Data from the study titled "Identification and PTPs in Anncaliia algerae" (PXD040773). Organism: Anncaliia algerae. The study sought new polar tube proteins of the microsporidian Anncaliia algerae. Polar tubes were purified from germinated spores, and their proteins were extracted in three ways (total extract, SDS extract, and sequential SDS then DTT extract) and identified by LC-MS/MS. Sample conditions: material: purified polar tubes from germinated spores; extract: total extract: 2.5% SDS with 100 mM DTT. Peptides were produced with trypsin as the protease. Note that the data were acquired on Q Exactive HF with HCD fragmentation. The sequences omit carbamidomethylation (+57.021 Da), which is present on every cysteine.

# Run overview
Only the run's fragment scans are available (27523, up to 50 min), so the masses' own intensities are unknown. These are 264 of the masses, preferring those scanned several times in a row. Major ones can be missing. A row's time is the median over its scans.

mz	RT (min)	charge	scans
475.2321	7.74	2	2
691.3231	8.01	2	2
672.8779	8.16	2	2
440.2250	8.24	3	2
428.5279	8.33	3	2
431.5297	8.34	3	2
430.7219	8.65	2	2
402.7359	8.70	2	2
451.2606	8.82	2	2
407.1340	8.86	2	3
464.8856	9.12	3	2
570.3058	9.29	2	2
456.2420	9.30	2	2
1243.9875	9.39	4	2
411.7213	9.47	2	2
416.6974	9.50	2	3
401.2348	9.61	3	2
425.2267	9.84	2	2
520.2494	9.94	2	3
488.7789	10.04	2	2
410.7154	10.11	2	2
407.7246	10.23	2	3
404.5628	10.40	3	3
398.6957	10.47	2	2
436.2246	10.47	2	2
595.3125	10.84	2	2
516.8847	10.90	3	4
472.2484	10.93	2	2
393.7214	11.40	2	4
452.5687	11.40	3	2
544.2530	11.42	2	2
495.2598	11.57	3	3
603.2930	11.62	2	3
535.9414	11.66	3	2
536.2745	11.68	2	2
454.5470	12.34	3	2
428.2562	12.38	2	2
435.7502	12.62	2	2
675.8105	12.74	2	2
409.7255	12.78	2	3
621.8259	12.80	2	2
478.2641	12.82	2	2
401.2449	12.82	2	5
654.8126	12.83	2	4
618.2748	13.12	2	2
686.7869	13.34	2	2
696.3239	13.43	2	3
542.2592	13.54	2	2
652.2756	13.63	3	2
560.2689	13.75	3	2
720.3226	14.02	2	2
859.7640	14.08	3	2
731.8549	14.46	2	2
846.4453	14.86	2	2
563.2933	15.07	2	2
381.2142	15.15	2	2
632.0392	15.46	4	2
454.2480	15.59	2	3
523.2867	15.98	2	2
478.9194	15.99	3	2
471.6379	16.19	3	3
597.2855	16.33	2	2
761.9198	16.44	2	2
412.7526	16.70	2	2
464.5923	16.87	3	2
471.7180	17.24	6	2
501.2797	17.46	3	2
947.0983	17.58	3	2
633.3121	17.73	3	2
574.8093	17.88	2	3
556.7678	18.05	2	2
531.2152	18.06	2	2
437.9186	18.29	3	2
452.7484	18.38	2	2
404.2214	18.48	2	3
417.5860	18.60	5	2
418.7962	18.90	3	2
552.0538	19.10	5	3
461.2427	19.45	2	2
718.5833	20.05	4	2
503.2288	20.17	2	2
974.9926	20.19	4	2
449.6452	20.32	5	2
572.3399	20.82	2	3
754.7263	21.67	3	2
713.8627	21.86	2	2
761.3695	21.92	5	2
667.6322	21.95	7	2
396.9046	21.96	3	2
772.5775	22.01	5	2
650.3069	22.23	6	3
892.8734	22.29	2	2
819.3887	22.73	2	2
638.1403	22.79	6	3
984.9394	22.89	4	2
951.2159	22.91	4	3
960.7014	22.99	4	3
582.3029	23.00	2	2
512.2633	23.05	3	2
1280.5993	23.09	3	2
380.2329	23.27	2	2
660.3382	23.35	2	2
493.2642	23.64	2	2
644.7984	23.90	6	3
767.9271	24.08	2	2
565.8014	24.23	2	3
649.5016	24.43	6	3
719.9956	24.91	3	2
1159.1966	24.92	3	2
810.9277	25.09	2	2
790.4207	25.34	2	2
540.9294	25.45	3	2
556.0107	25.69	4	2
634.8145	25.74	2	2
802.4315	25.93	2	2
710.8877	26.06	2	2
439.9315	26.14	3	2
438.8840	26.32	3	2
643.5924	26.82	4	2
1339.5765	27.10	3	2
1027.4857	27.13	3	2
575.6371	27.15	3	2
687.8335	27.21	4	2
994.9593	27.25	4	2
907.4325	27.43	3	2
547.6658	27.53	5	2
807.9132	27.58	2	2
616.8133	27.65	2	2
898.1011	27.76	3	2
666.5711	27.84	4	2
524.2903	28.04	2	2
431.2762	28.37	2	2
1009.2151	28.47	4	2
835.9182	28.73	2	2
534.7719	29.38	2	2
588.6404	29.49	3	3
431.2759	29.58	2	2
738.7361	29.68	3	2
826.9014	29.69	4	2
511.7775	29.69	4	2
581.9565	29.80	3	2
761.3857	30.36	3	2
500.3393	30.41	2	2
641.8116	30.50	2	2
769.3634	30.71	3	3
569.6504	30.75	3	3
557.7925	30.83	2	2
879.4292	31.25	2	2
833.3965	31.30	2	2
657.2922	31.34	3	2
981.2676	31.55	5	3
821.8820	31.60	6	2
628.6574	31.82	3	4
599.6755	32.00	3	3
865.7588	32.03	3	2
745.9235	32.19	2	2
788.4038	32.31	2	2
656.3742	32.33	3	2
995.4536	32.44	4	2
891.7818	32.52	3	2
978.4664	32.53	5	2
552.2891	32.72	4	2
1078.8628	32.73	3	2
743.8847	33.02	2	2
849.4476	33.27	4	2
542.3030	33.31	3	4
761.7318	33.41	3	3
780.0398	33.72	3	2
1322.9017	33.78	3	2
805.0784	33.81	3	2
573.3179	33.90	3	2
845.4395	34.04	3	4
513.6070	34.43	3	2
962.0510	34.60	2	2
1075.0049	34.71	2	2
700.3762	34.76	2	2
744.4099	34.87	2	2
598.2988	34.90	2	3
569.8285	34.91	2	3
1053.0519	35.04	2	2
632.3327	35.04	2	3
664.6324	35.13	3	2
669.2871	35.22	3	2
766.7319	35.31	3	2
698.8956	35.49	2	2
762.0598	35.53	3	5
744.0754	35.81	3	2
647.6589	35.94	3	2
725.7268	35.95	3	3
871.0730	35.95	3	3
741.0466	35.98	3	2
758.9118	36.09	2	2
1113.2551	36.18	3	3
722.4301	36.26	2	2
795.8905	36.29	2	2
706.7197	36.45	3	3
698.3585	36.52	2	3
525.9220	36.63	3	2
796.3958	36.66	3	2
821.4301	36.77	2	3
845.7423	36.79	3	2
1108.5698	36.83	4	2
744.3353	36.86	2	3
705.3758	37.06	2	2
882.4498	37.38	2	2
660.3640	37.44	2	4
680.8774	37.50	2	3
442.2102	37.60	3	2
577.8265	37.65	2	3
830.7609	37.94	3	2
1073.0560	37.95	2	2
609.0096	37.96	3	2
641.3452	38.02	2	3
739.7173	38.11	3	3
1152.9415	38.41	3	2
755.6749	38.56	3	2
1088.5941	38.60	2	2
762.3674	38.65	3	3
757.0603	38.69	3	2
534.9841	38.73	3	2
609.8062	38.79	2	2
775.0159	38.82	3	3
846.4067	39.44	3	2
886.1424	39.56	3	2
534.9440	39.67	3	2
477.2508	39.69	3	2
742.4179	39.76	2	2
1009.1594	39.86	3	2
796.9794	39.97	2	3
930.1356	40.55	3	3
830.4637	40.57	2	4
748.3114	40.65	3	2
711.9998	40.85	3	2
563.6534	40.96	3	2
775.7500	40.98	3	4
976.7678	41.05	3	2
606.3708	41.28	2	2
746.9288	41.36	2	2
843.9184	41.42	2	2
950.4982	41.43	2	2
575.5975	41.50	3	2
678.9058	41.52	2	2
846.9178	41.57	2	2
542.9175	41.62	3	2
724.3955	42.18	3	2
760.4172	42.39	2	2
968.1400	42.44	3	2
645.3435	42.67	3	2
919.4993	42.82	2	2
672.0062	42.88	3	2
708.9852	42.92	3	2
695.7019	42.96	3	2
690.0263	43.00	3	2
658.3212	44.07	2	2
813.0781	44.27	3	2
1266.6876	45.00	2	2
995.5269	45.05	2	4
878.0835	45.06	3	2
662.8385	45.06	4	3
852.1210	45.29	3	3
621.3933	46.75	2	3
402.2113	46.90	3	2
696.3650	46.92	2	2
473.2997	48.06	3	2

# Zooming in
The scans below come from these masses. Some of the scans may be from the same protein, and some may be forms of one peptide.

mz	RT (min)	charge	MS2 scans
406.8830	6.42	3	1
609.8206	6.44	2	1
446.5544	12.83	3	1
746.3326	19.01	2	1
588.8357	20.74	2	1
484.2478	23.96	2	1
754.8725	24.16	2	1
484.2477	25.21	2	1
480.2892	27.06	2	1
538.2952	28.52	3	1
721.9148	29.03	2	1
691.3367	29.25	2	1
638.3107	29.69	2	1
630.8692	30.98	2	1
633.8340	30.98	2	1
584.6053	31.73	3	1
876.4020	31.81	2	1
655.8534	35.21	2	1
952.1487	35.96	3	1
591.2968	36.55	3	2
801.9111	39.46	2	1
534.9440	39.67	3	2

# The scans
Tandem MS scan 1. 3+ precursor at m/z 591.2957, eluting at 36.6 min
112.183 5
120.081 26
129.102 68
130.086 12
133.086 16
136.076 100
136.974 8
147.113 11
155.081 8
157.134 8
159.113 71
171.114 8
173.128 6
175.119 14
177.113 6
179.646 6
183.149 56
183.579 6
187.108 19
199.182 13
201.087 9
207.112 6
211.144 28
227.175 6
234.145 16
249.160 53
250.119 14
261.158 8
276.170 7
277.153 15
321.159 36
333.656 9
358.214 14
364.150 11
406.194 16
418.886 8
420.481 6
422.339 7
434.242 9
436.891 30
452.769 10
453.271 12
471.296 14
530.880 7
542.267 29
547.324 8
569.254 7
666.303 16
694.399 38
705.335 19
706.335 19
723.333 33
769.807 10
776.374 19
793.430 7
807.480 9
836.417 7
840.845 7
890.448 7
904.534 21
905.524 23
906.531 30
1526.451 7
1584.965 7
Ions assigned:
147.113	y1 +K
406.194	y4 +GSD
569.254	y5 +Y
666.303	y6 +P
333.656	y6^2
723.333	y7 +G
836.417	y8 +L
187.108	b2 +SV
129.102	y1-H2O
130.086	y1-NH3
159.113	a2
364.150	internal-AEY
136.076	Imm-Y
Candidate peptides:
1. SVAEYLATTLGPYGSDK	90%

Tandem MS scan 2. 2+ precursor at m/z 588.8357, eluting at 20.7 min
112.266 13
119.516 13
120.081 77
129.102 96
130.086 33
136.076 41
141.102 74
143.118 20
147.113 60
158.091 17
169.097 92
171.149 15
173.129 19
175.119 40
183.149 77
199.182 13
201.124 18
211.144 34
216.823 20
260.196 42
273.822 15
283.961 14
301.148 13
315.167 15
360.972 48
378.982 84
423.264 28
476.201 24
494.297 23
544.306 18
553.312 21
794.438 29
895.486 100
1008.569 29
Ions assigned:
147.113	y1 +K
260.196	y2 +L
423.264	y3 +Y
494.297	y4 +A
794.438	y7 +SNV
895.486	y8 +T
1008.569	y9 +I
553.312	y10^2 +P
169.097	b2 +AP
129.102	y1-H2O
130.086	y1-NH3
544.306	y10-H2O^2
141.102	a2
183.149	internal-PI-CO
211.144	internal-PI
301.148	internal-SNV
136.076	Imm-Y
Candidate peptides:
1. APITSNVAYLK	99%

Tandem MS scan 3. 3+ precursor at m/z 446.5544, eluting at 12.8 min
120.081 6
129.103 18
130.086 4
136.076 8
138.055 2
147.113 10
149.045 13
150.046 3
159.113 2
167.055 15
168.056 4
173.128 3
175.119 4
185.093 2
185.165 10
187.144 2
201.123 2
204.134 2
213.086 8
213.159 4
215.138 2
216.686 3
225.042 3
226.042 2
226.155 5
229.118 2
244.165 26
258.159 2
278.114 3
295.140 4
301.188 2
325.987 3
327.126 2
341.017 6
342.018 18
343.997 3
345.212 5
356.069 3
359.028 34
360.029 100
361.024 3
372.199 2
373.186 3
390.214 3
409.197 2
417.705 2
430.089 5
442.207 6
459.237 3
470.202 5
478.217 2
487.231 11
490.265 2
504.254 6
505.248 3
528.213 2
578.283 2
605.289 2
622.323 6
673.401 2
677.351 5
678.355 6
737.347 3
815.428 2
Ions assigned:
147.113	y1 +K
244.165	y2 +P
345.212	y3 +T
622.323	y5 +NY
737.347	y6 +D
417.705	y7^2 +P
605.289	y10^2 +FNN
390.214	b3 +KFN
504.254	b4 +N
129.103	y1-H2O
130.086	y1-NH3
226.155	y2-H2O
490.265	y4-H2O
409.197	y7-NH3^2
258.159	b2-H2O
372.199	b3-H2O
373.186	b3-NH3
487.231	b4-NH3
120.081	Imm-F
136.076	Imm-Y
Candidate peptides:
1. KFNNPDNYTPK	99%

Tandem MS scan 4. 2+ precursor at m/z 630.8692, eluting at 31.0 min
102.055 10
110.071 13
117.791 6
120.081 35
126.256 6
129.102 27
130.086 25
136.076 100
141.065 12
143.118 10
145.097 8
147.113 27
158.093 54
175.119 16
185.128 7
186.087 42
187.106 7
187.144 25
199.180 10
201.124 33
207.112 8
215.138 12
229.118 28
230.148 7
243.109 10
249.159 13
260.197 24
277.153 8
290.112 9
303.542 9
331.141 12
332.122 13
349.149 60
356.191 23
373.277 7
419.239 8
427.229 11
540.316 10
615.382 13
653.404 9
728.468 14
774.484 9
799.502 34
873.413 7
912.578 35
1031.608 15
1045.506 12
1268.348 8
Ions assigned:
147.113	y1 +K
260.197	y2 +I
373.277	y3 +I
615.382	y5 +NQ
728.468	y6 +L
799.502	y7 +A
912.578	y8 +L
186.087	b2 +NA
349.149	b3 +Y
129.102	y1-H2O
130.086	y1-NH3
331.141	b3-H2O
332.122	b3-NH3
158.093	a2
185.128	internal-LA
243.109	internal-NQ
249.159	internal-YL-CO
277.153	internal-YL
356.191	internal-LNQ
427.229	internal-ALNQ
136.076	Imm-Y
Candidate peptides:
1. NAYLALNQIIK	99%

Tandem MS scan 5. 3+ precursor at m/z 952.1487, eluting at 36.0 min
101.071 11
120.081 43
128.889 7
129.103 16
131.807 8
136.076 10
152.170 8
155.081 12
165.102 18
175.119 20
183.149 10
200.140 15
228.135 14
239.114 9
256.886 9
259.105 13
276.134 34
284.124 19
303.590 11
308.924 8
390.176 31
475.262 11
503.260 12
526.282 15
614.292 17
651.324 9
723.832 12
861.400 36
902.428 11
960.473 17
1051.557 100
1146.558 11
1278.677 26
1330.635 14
Ions assigned:
175.119	y1 +R
614.292	y4 +YFE
1051.557	y8
526.282	y8^2
1278.677	y10 +NL
276.134	b2 +FQ
390.176	b3 +N
503.260	b4 +I
259.105	b2-NH3
723.832	b13-NH3^2
475.262	a4
200.140	internal-NI-CO
228.135	internal-NI
101.071	Imm-Q
120.081	Imm-F
136.076	Imm-Y
Candidate peptides:
1. FQNIGENKETSQSINLPINLYFER	90%

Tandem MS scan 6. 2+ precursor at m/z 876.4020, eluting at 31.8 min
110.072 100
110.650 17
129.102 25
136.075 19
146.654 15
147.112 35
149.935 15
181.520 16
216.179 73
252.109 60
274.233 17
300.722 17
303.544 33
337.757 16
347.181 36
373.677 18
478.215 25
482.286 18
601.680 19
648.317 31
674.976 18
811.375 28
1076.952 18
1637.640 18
Ions assigned:
147.112	y1 +K
478.215	y4 +DSE
648.317	y6 +GI
811.375	y7 +Y
252.109	b2 +HN
129.102	y1-H2O
347.181	b3-H2O
110.072	Imm-H
136.075	Imm-Y
Candidate peptides:
1. HNLNEFWYGIDSEK	90%

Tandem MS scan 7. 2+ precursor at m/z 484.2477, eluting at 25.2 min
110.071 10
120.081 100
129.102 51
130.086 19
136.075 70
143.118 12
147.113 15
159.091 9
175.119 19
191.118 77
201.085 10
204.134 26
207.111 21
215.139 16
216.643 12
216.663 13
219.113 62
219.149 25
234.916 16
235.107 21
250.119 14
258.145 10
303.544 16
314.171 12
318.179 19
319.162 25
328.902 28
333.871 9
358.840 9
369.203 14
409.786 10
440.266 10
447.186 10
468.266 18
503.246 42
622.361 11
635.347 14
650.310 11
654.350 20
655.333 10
Ions assigned:
147.113	y1 +K
204.134	y2 +G
319.162	y3 +D
503.246	y5 +PS
650.310	y6 +F
219.113	b2 +AF
318.179	b3 +V
129.102	y1-H2O
130.086	y1-NH3
191.118	a2
447.186	internal-FPSD
120.081	Imm-F
Candidate peptides:
1. AFVFPSDGK	99%

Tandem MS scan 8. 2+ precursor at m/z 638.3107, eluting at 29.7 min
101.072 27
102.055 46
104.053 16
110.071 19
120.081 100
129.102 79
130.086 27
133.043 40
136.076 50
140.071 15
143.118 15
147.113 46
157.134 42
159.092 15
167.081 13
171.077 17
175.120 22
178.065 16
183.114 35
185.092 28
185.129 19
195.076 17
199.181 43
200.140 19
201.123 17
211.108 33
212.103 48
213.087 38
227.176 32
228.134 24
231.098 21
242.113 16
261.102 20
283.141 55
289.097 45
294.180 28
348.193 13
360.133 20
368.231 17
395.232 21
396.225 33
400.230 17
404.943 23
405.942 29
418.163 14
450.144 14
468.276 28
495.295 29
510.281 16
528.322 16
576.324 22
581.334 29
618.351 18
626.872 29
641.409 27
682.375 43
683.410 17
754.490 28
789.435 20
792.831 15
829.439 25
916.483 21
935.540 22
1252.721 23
Ions assigned:
147.113	y1 +K
294.180	y2 +F
581.334	y5 +SSL
682.375	y6 +T
829.439	y7 +F
916.483	y8 +S
231.098	b2 +ET
129.102	y1-H2O
130.086	y1-NH3
213.087	b2-H2O
102.055	a1
348.193	internal-SLF
120.081	Imm-F
Candidate peptides:
1. ETESFTSSLFK	95%

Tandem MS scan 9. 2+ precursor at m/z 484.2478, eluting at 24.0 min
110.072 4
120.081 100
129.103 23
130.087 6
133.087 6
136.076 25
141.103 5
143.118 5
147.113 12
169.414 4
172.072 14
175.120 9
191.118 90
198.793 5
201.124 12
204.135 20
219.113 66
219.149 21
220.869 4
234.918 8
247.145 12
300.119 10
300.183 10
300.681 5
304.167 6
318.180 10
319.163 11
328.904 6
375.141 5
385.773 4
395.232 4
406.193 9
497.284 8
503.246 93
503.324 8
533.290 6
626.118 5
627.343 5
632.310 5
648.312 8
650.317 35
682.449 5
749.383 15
Same precursor as scan 7. The peaks in common include scan 7's b2, b3, y1, y2, y3, y5 and y6.
Ions assigned:
147.113	y1 +K
204.135	y2 +G
319.163	y3 +D
406.193	y4 +S
503.246	y5 +P
650.317	y6 +F
749.383	y7 +V
219.113	b2 +AF
318.180	b3 +V
129.103	y1-H2O
130.087	y1-NH3
632.310	y6-H2O
191.118	a2
219.149	internal-FV-CO
247.145	internal-FV
300.119	internal-PSD
120.081	Imm-F
Candidate peptides:
1. AFVFPSDGK	99%

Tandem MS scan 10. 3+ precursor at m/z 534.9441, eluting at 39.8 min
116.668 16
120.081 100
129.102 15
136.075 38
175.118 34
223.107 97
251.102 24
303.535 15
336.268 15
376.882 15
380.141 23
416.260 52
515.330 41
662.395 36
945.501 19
Ions assigned:
175.118	y1 +R
416.260	y3 +QL
515.330	y4 +V
662.395	y5 +F
251.102	b2 +SY
380.141	b3 +E
223.107	a2
120.081	Imm-F
136.075	Imm-Y
Candidate peptides:
1. SYEFIEATFVQLR	99%

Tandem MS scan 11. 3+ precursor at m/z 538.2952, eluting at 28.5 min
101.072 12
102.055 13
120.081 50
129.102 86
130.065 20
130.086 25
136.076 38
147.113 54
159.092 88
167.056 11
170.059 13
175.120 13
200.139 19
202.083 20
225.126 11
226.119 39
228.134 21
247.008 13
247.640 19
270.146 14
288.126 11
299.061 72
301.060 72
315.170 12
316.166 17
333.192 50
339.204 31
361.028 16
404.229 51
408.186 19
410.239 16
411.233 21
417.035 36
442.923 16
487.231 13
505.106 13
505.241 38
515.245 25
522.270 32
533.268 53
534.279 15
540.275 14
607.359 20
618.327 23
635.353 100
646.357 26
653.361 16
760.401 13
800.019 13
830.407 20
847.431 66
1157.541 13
Ions assigned:
147.113	y1 +K
333.192	y2 +W
404.229	y3 +A
533.268	y4 +E
646.357	y5 +I
760.401	y6 +N
847.431	y7 +S
315.170	b3 +EGK
540.275	b5 +PQ
653.361	b6 +L
129.102	y1-H2O
130.086	y1-NH3
316.166	y2-NH3
830.407	y7-NH3
522.270	b5-H2O
635.353	b6-H2O
102.055	a1
200.139	internal-NI-CO
202.083	internal-SN
226.119	internal-PQ
228.134	internal-NI
339.204	internal-PQL
411.233	internal-GKPQ
101.072	Imm-Q
159.092	Imm-W
Candidate peptides:
1. EGKPQLLSNIEAWK	99%

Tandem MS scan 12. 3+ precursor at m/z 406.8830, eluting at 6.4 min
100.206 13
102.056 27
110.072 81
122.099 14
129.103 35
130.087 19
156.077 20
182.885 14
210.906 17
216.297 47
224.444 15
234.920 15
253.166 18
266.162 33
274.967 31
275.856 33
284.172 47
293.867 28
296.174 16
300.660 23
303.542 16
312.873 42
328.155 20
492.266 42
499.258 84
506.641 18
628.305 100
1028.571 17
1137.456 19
Ions assigned:
284.172	y2 +HK
492.266	y4 +AH
296.174	y5^2 +V
499.258	b4
628.305	b5 +E
129.103	y1-H2O
130.087	y1-NH3
266.162	y2-H2O
253.166	b2-NH3
102.056	Imm-E
110.072	Imm-H
Candidate peptides:
1. IRNDEVAHHK	90%

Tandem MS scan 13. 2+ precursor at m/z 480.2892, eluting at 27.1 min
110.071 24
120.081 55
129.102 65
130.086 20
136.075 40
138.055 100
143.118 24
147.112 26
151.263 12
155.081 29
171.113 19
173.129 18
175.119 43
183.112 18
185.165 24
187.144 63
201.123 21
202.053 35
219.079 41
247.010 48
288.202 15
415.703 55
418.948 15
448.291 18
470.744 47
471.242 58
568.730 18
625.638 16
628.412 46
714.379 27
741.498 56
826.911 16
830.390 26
Ions assigned:
175.119	y1 +R
288.202	y2 +L
628.412	y5 +NLL
741.498	y6 +I
219.079	b2 +AM(+15.99)
155.081	b2-CH4SO
448.291	prec-CH4SO^2
Candidate peptides:
1. AM(+15.99)INLLLR	98%

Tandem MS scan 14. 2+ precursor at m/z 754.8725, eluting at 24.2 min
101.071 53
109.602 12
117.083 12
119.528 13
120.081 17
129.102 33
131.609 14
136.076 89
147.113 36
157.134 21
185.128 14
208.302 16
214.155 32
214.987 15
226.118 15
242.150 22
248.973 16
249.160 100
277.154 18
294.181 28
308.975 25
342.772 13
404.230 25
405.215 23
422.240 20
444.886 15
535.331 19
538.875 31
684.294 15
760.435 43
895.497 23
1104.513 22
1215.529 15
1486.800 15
Ions assigned:
147.113	y1 +K
294.181	y2 +F
422.240	y3 +Q
535.331	y4 +I
760.435	y6 +PQ
277.154	b2 +YL
405.215	b3 +Q
129.102	y1-H2O
404.230	y3-H2O
249.160	a2
214.155	internal-LQ-CO
226.118	internal-PQ
242.150	internal-LQ
101.071	Imm-Q
120.081	Imm-F
136.076	Imm-Y
Candidate peptides:
1. YLQDDNPQIQFK	99%

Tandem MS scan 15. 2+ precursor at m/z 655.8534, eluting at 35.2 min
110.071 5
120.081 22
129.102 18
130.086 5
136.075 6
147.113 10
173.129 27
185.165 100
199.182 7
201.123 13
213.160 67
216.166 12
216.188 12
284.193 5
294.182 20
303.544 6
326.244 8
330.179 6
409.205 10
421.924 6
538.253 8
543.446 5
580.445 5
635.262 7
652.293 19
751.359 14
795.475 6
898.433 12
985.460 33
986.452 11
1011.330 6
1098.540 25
Ions assigned:
147.113	y1 +K
294.182	y2 +F
409.205	y3 +D
538.253	y4 +E
652.293	y5 +N
751.359	y6 +V
898.433	y7 +F
985.460	y8 +S
1098.540	y9 +L
213.160	b2 +VL
326.244	b3 +L
129.102	y1-H2O
130.086	y1-NH3
635.262	y5-NH3
185.165	a2
173.129	internal-LS-CO
201.123	internal-LS
120.081	Imm-F
Candidate peptides:
1. VLLSFVNEDFK	99%

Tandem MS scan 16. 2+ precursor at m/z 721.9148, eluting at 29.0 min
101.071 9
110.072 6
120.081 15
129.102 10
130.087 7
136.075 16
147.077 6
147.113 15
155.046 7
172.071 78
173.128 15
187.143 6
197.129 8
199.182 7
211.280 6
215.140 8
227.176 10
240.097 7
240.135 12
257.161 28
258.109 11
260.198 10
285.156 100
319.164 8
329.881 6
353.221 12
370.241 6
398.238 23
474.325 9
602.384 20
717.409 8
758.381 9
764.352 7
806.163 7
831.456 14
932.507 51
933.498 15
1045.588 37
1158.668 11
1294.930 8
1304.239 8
Ions assigned:
147.113	y1 +K
260.198	y2 +L
474.325	y4 +TI
602.384	y6 +GA
717.409	y7 +D
831.456	y8 +N
932.507	y9 +T
1045.588	y10 +I
1158.668	y11 +L
172.071	b2 +GN
285.156	b3 +I
398.238	b4 +L
129.102	y1-H2O
130.087	y1-NH3
155.046	b2-NH3
257.161	a3
370.241	a4
187.143	internal-IT-CO
197.129	internal-IT-H2O
199.182	internal-IL-CO
215.140	internal-IT
227.176	internal-IL
Candidate peptides:
1. GNILITNDGATILK	99%

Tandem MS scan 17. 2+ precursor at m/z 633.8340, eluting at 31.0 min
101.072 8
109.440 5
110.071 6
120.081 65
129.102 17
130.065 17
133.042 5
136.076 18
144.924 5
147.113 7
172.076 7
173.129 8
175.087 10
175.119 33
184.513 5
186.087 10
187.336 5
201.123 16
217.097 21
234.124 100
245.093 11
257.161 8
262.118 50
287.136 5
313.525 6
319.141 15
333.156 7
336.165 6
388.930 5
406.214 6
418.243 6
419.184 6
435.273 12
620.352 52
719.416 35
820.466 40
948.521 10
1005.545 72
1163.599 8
Ions assigned:
175.119	y1 +R
435.273	y3 +FL
620.352	y5 +GQ
719.416	y6 +V
820.466	y7 +T
948.521	y8 +Q
1005.545	y9 +G
262.118	b2 +NF
319.141	b3 +G
418.243	y3-NH3
245.093	b2-NH3
234.124	a2
173.129	internal-TV-CO
186.087	internal-GQ
201.123	internal-TV
287.136	internal-GQT
333.156	internal-FGQ
101.072	Imm-Q
120.081	Imm-F
Candidate peptides:
1. NFGQTVGQFLR	99%

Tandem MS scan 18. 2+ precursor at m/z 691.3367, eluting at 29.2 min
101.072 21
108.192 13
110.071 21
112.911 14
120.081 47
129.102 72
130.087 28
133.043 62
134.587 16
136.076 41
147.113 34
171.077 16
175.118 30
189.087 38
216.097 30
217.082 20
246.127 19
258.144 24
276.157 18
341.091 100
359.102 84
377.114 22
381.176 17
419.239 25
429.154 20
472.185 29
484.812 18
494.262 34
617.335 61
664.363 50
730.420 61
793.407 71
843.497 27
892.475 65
Ions assigned:
147.113	y1 +K
276.157	y2 +E
494.262	y4 +AF
664.363	y6 +GI
793.407	y7 +E
892.475	y8 +V
217.082	b2 +ES
377.114	b3 +C
129.102	y1-H2O
130.087	y1-NH3
258.144	y2-H2O
359.102	b3-H2O
472.185	b4-H2O
189.087	a2
120.081	Imm-F
133.043	Imm-C(cam)
Candidate peptides:
1. ESCLVEGIAFEK	99%

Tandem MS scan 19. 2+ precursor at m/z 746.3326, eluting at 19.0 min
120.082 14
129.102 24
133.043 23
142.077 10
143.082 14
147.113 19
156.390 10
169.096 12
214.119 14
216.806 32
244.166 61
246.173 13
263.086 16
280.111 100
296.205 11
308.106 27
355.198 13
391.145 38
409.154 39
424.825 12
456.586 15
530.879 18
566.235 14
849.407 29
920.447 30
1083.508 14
Ions assigned:
147.113	y1 +K
244.166	y2 +P
849.407	y7
920.447	y8 +A
1083.508	y9 +Y
308.106	b2 +CF
409.154	b3 +T
129.102	y1-H2O
355.198	y3-NH3
391.145	b3-H2O
133.043	a1
280.111	a2
120.082	Imm-F
Candidate peptides:
1. CFTYAGYEQQPK	99%

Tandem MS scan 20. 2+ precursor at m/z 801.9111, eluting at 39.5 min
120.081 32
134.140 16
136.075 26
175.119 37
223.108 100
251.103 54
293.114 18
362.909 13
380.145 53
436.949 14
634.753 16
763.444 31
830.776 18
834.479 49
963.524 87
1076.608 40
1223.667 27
The same neutral mass as scan 10, in a different charge state and at about the same time. Recurring here: that scan's b2, b3 and y1.
Ions assigned:
175.119	y1 +R
763.444	y6
834.479	y7 +A
963.524	y8 +E
1076.608	y9 +I
1223.667	y10 +F
251.103	b2 +SY
380.145	b3 +E
223.108	a2
293.114	internal-YE
120.081	Imm-F
136.075	Imm-Y
Candidate peptides:
1. SYEFIEATFVQLR	99%

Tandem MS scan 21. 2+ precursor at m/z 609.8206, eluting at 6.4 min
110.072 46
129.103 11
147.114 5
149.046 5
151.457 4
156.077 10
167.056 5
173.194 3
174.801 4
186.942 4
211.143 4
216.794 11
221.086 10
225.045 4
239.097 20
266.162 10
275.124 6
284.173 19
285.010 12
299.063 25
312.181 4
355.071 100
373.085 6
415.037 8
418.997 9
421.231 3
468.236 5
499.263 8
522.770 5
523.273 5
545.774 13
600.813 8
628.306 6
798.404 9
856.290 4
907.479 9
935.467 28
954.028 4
The same neutral mass as scan 12, at another charge and at about the same time. Shared peaks include scan 12's b4, b5 and y2.
Ions assigned:
147.114	y1 +K
284.173	y2 +H
421.231	y3 +H
499.263	b4
628.306	b5 +E
798.404	b7 +VA
935.467	b8 +H
468.236	b8^2
129.103	y1-H2O
266.162	y2-H2O
907.479	a8
600.813	prec-H2O^2
110.072	Imm-H
Candidate peptides:
1. IRNDEVAHHK	99%

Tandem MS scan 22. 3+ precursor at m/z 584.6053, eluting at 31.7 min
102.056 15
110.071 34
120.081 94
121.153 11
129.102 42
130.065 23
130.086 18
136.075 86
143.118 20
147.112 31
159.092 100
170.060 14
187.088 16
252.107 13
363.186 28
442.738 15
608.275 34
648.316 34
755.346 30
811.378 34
The same neutral mass as scan 6, in a different charge state and at about the same time. The peaks in common include that scan's b2, y1, y6 and y7.
Ions assigned:
147.112	y1 +K
363.186	y3 +SE
648.316	y6 +GID
811.378	y7 +Y
252.107	b2 +HN
608.275	b5 +LNE
755.346	b6 +F
129.102	y1-H2O
130.086	y1-NH3
102.056	Imm-E
110.071	Imm-H
120.081	Imm-F
136.075	Imm-Y
159.092	Imm-W
Candidate peptides:
1. HNLNEFWYGIDSEK	99%

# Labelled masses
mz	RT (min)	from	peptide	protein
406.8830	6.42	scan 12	IRNDEVAHHK	Uncharacterized protein (A0A059F4P1)
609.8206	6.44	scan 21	IRNDEVAHHK	Uncharacterized protein (A0A059F4P1)
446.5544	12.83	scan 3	KFNNPDNYTPK	Uncharacterized protein (A0A059F4P1)
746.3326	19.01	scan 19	CFTYAGYEQQPK	CCT-eta (A0A059F060)
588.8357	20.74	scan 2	APITSNVAYLK	CCT-eta (A0A059F060)
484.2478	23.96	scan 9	AFVFPSDGK	Uncharacterized protein (A0A059F4P1)
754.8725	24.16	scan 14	YLQDDNPQIQFK	Coatomer subunit beta (A0A059F1Z9)
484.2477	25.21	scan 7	AFVFPSDGK	Uncharacterized protein (A0A059F4P1)
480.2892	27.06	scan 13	AM(+15.99)INLLLR	Coatomer subunit beta (A0A059F1Z9)
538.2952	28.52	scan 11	EGKPQLLSNIEAWK	CCT-eta (A0A059F060)
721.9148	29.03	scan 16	GNILITNDGATILK	CCT-eta (A0A059F060)
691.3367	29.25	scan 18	ESCLVEGIAFEK	CCT-eta (A0A059F060)
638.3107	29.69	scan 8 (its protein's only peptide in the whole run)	ETESFTSSLFK	Serine aminopeptidase S33 domain-containing protein (A0A059F4E0) (rests on one peptide)
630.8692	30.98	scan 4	NAYLALNQIIK	Coatomer subunit beta (A0A059F1Z9)
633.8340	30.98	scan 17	NFGQTVGQFLR	Coatomer subunit beta (A0A059F1Z9)
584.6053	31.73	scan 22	HNLNEFWYGIDSEK	CCT-eta (A0A059F060)
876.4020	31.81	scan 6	HNLNEFWYGIDSEK	CCT-eta (A0A059F060)
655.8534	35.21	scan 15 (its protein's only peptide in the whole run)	VLLSFVNEDFK	Uncharacterized protein (A0A059EXJ8) (rests on one peptide)
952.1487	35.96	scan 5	FQNIGENKETSQSINLPINLYFER	Uncharacterized protein (A0A059F4P1)
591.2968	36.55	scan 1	SVAEYLATTLGPYGSDK	CCT-eta (A0A059F060)
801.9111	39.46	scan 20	SYEFIEATFVQLR	Uncharacterized protein (A0A059F4P1)
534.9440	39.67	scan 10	SYEFIEATFVQLR	Uncharacterized protein (A0A059F4P1)

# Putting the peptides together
- Scans 1, 2, 6, 11, 16, 18, 19 and 22: 7 peptides of CCT-eta (H312_02070, A0A059F060). These scans cover residues 12-42, 48-61, 191-214, 312-322 and 448-461 of its 506 residues.
- Scans 3, 5, 7, 9, 10, 12, 20 and 21: 5 peptides of Uncharacterized protein (H312_00432, A0A059F4P1). These scans cover residues 31-39, 49-59, 62-74, 142-151 and 289-312 of its 319 residues.
- Scans 4, 13, 14 and 17: 4 peptides of Coatomer subunit beta (H312_01596, A0A059F1Z9). These scans cover residues 118-128, 346-357, 463-470 and 734-744 of its 747 residues.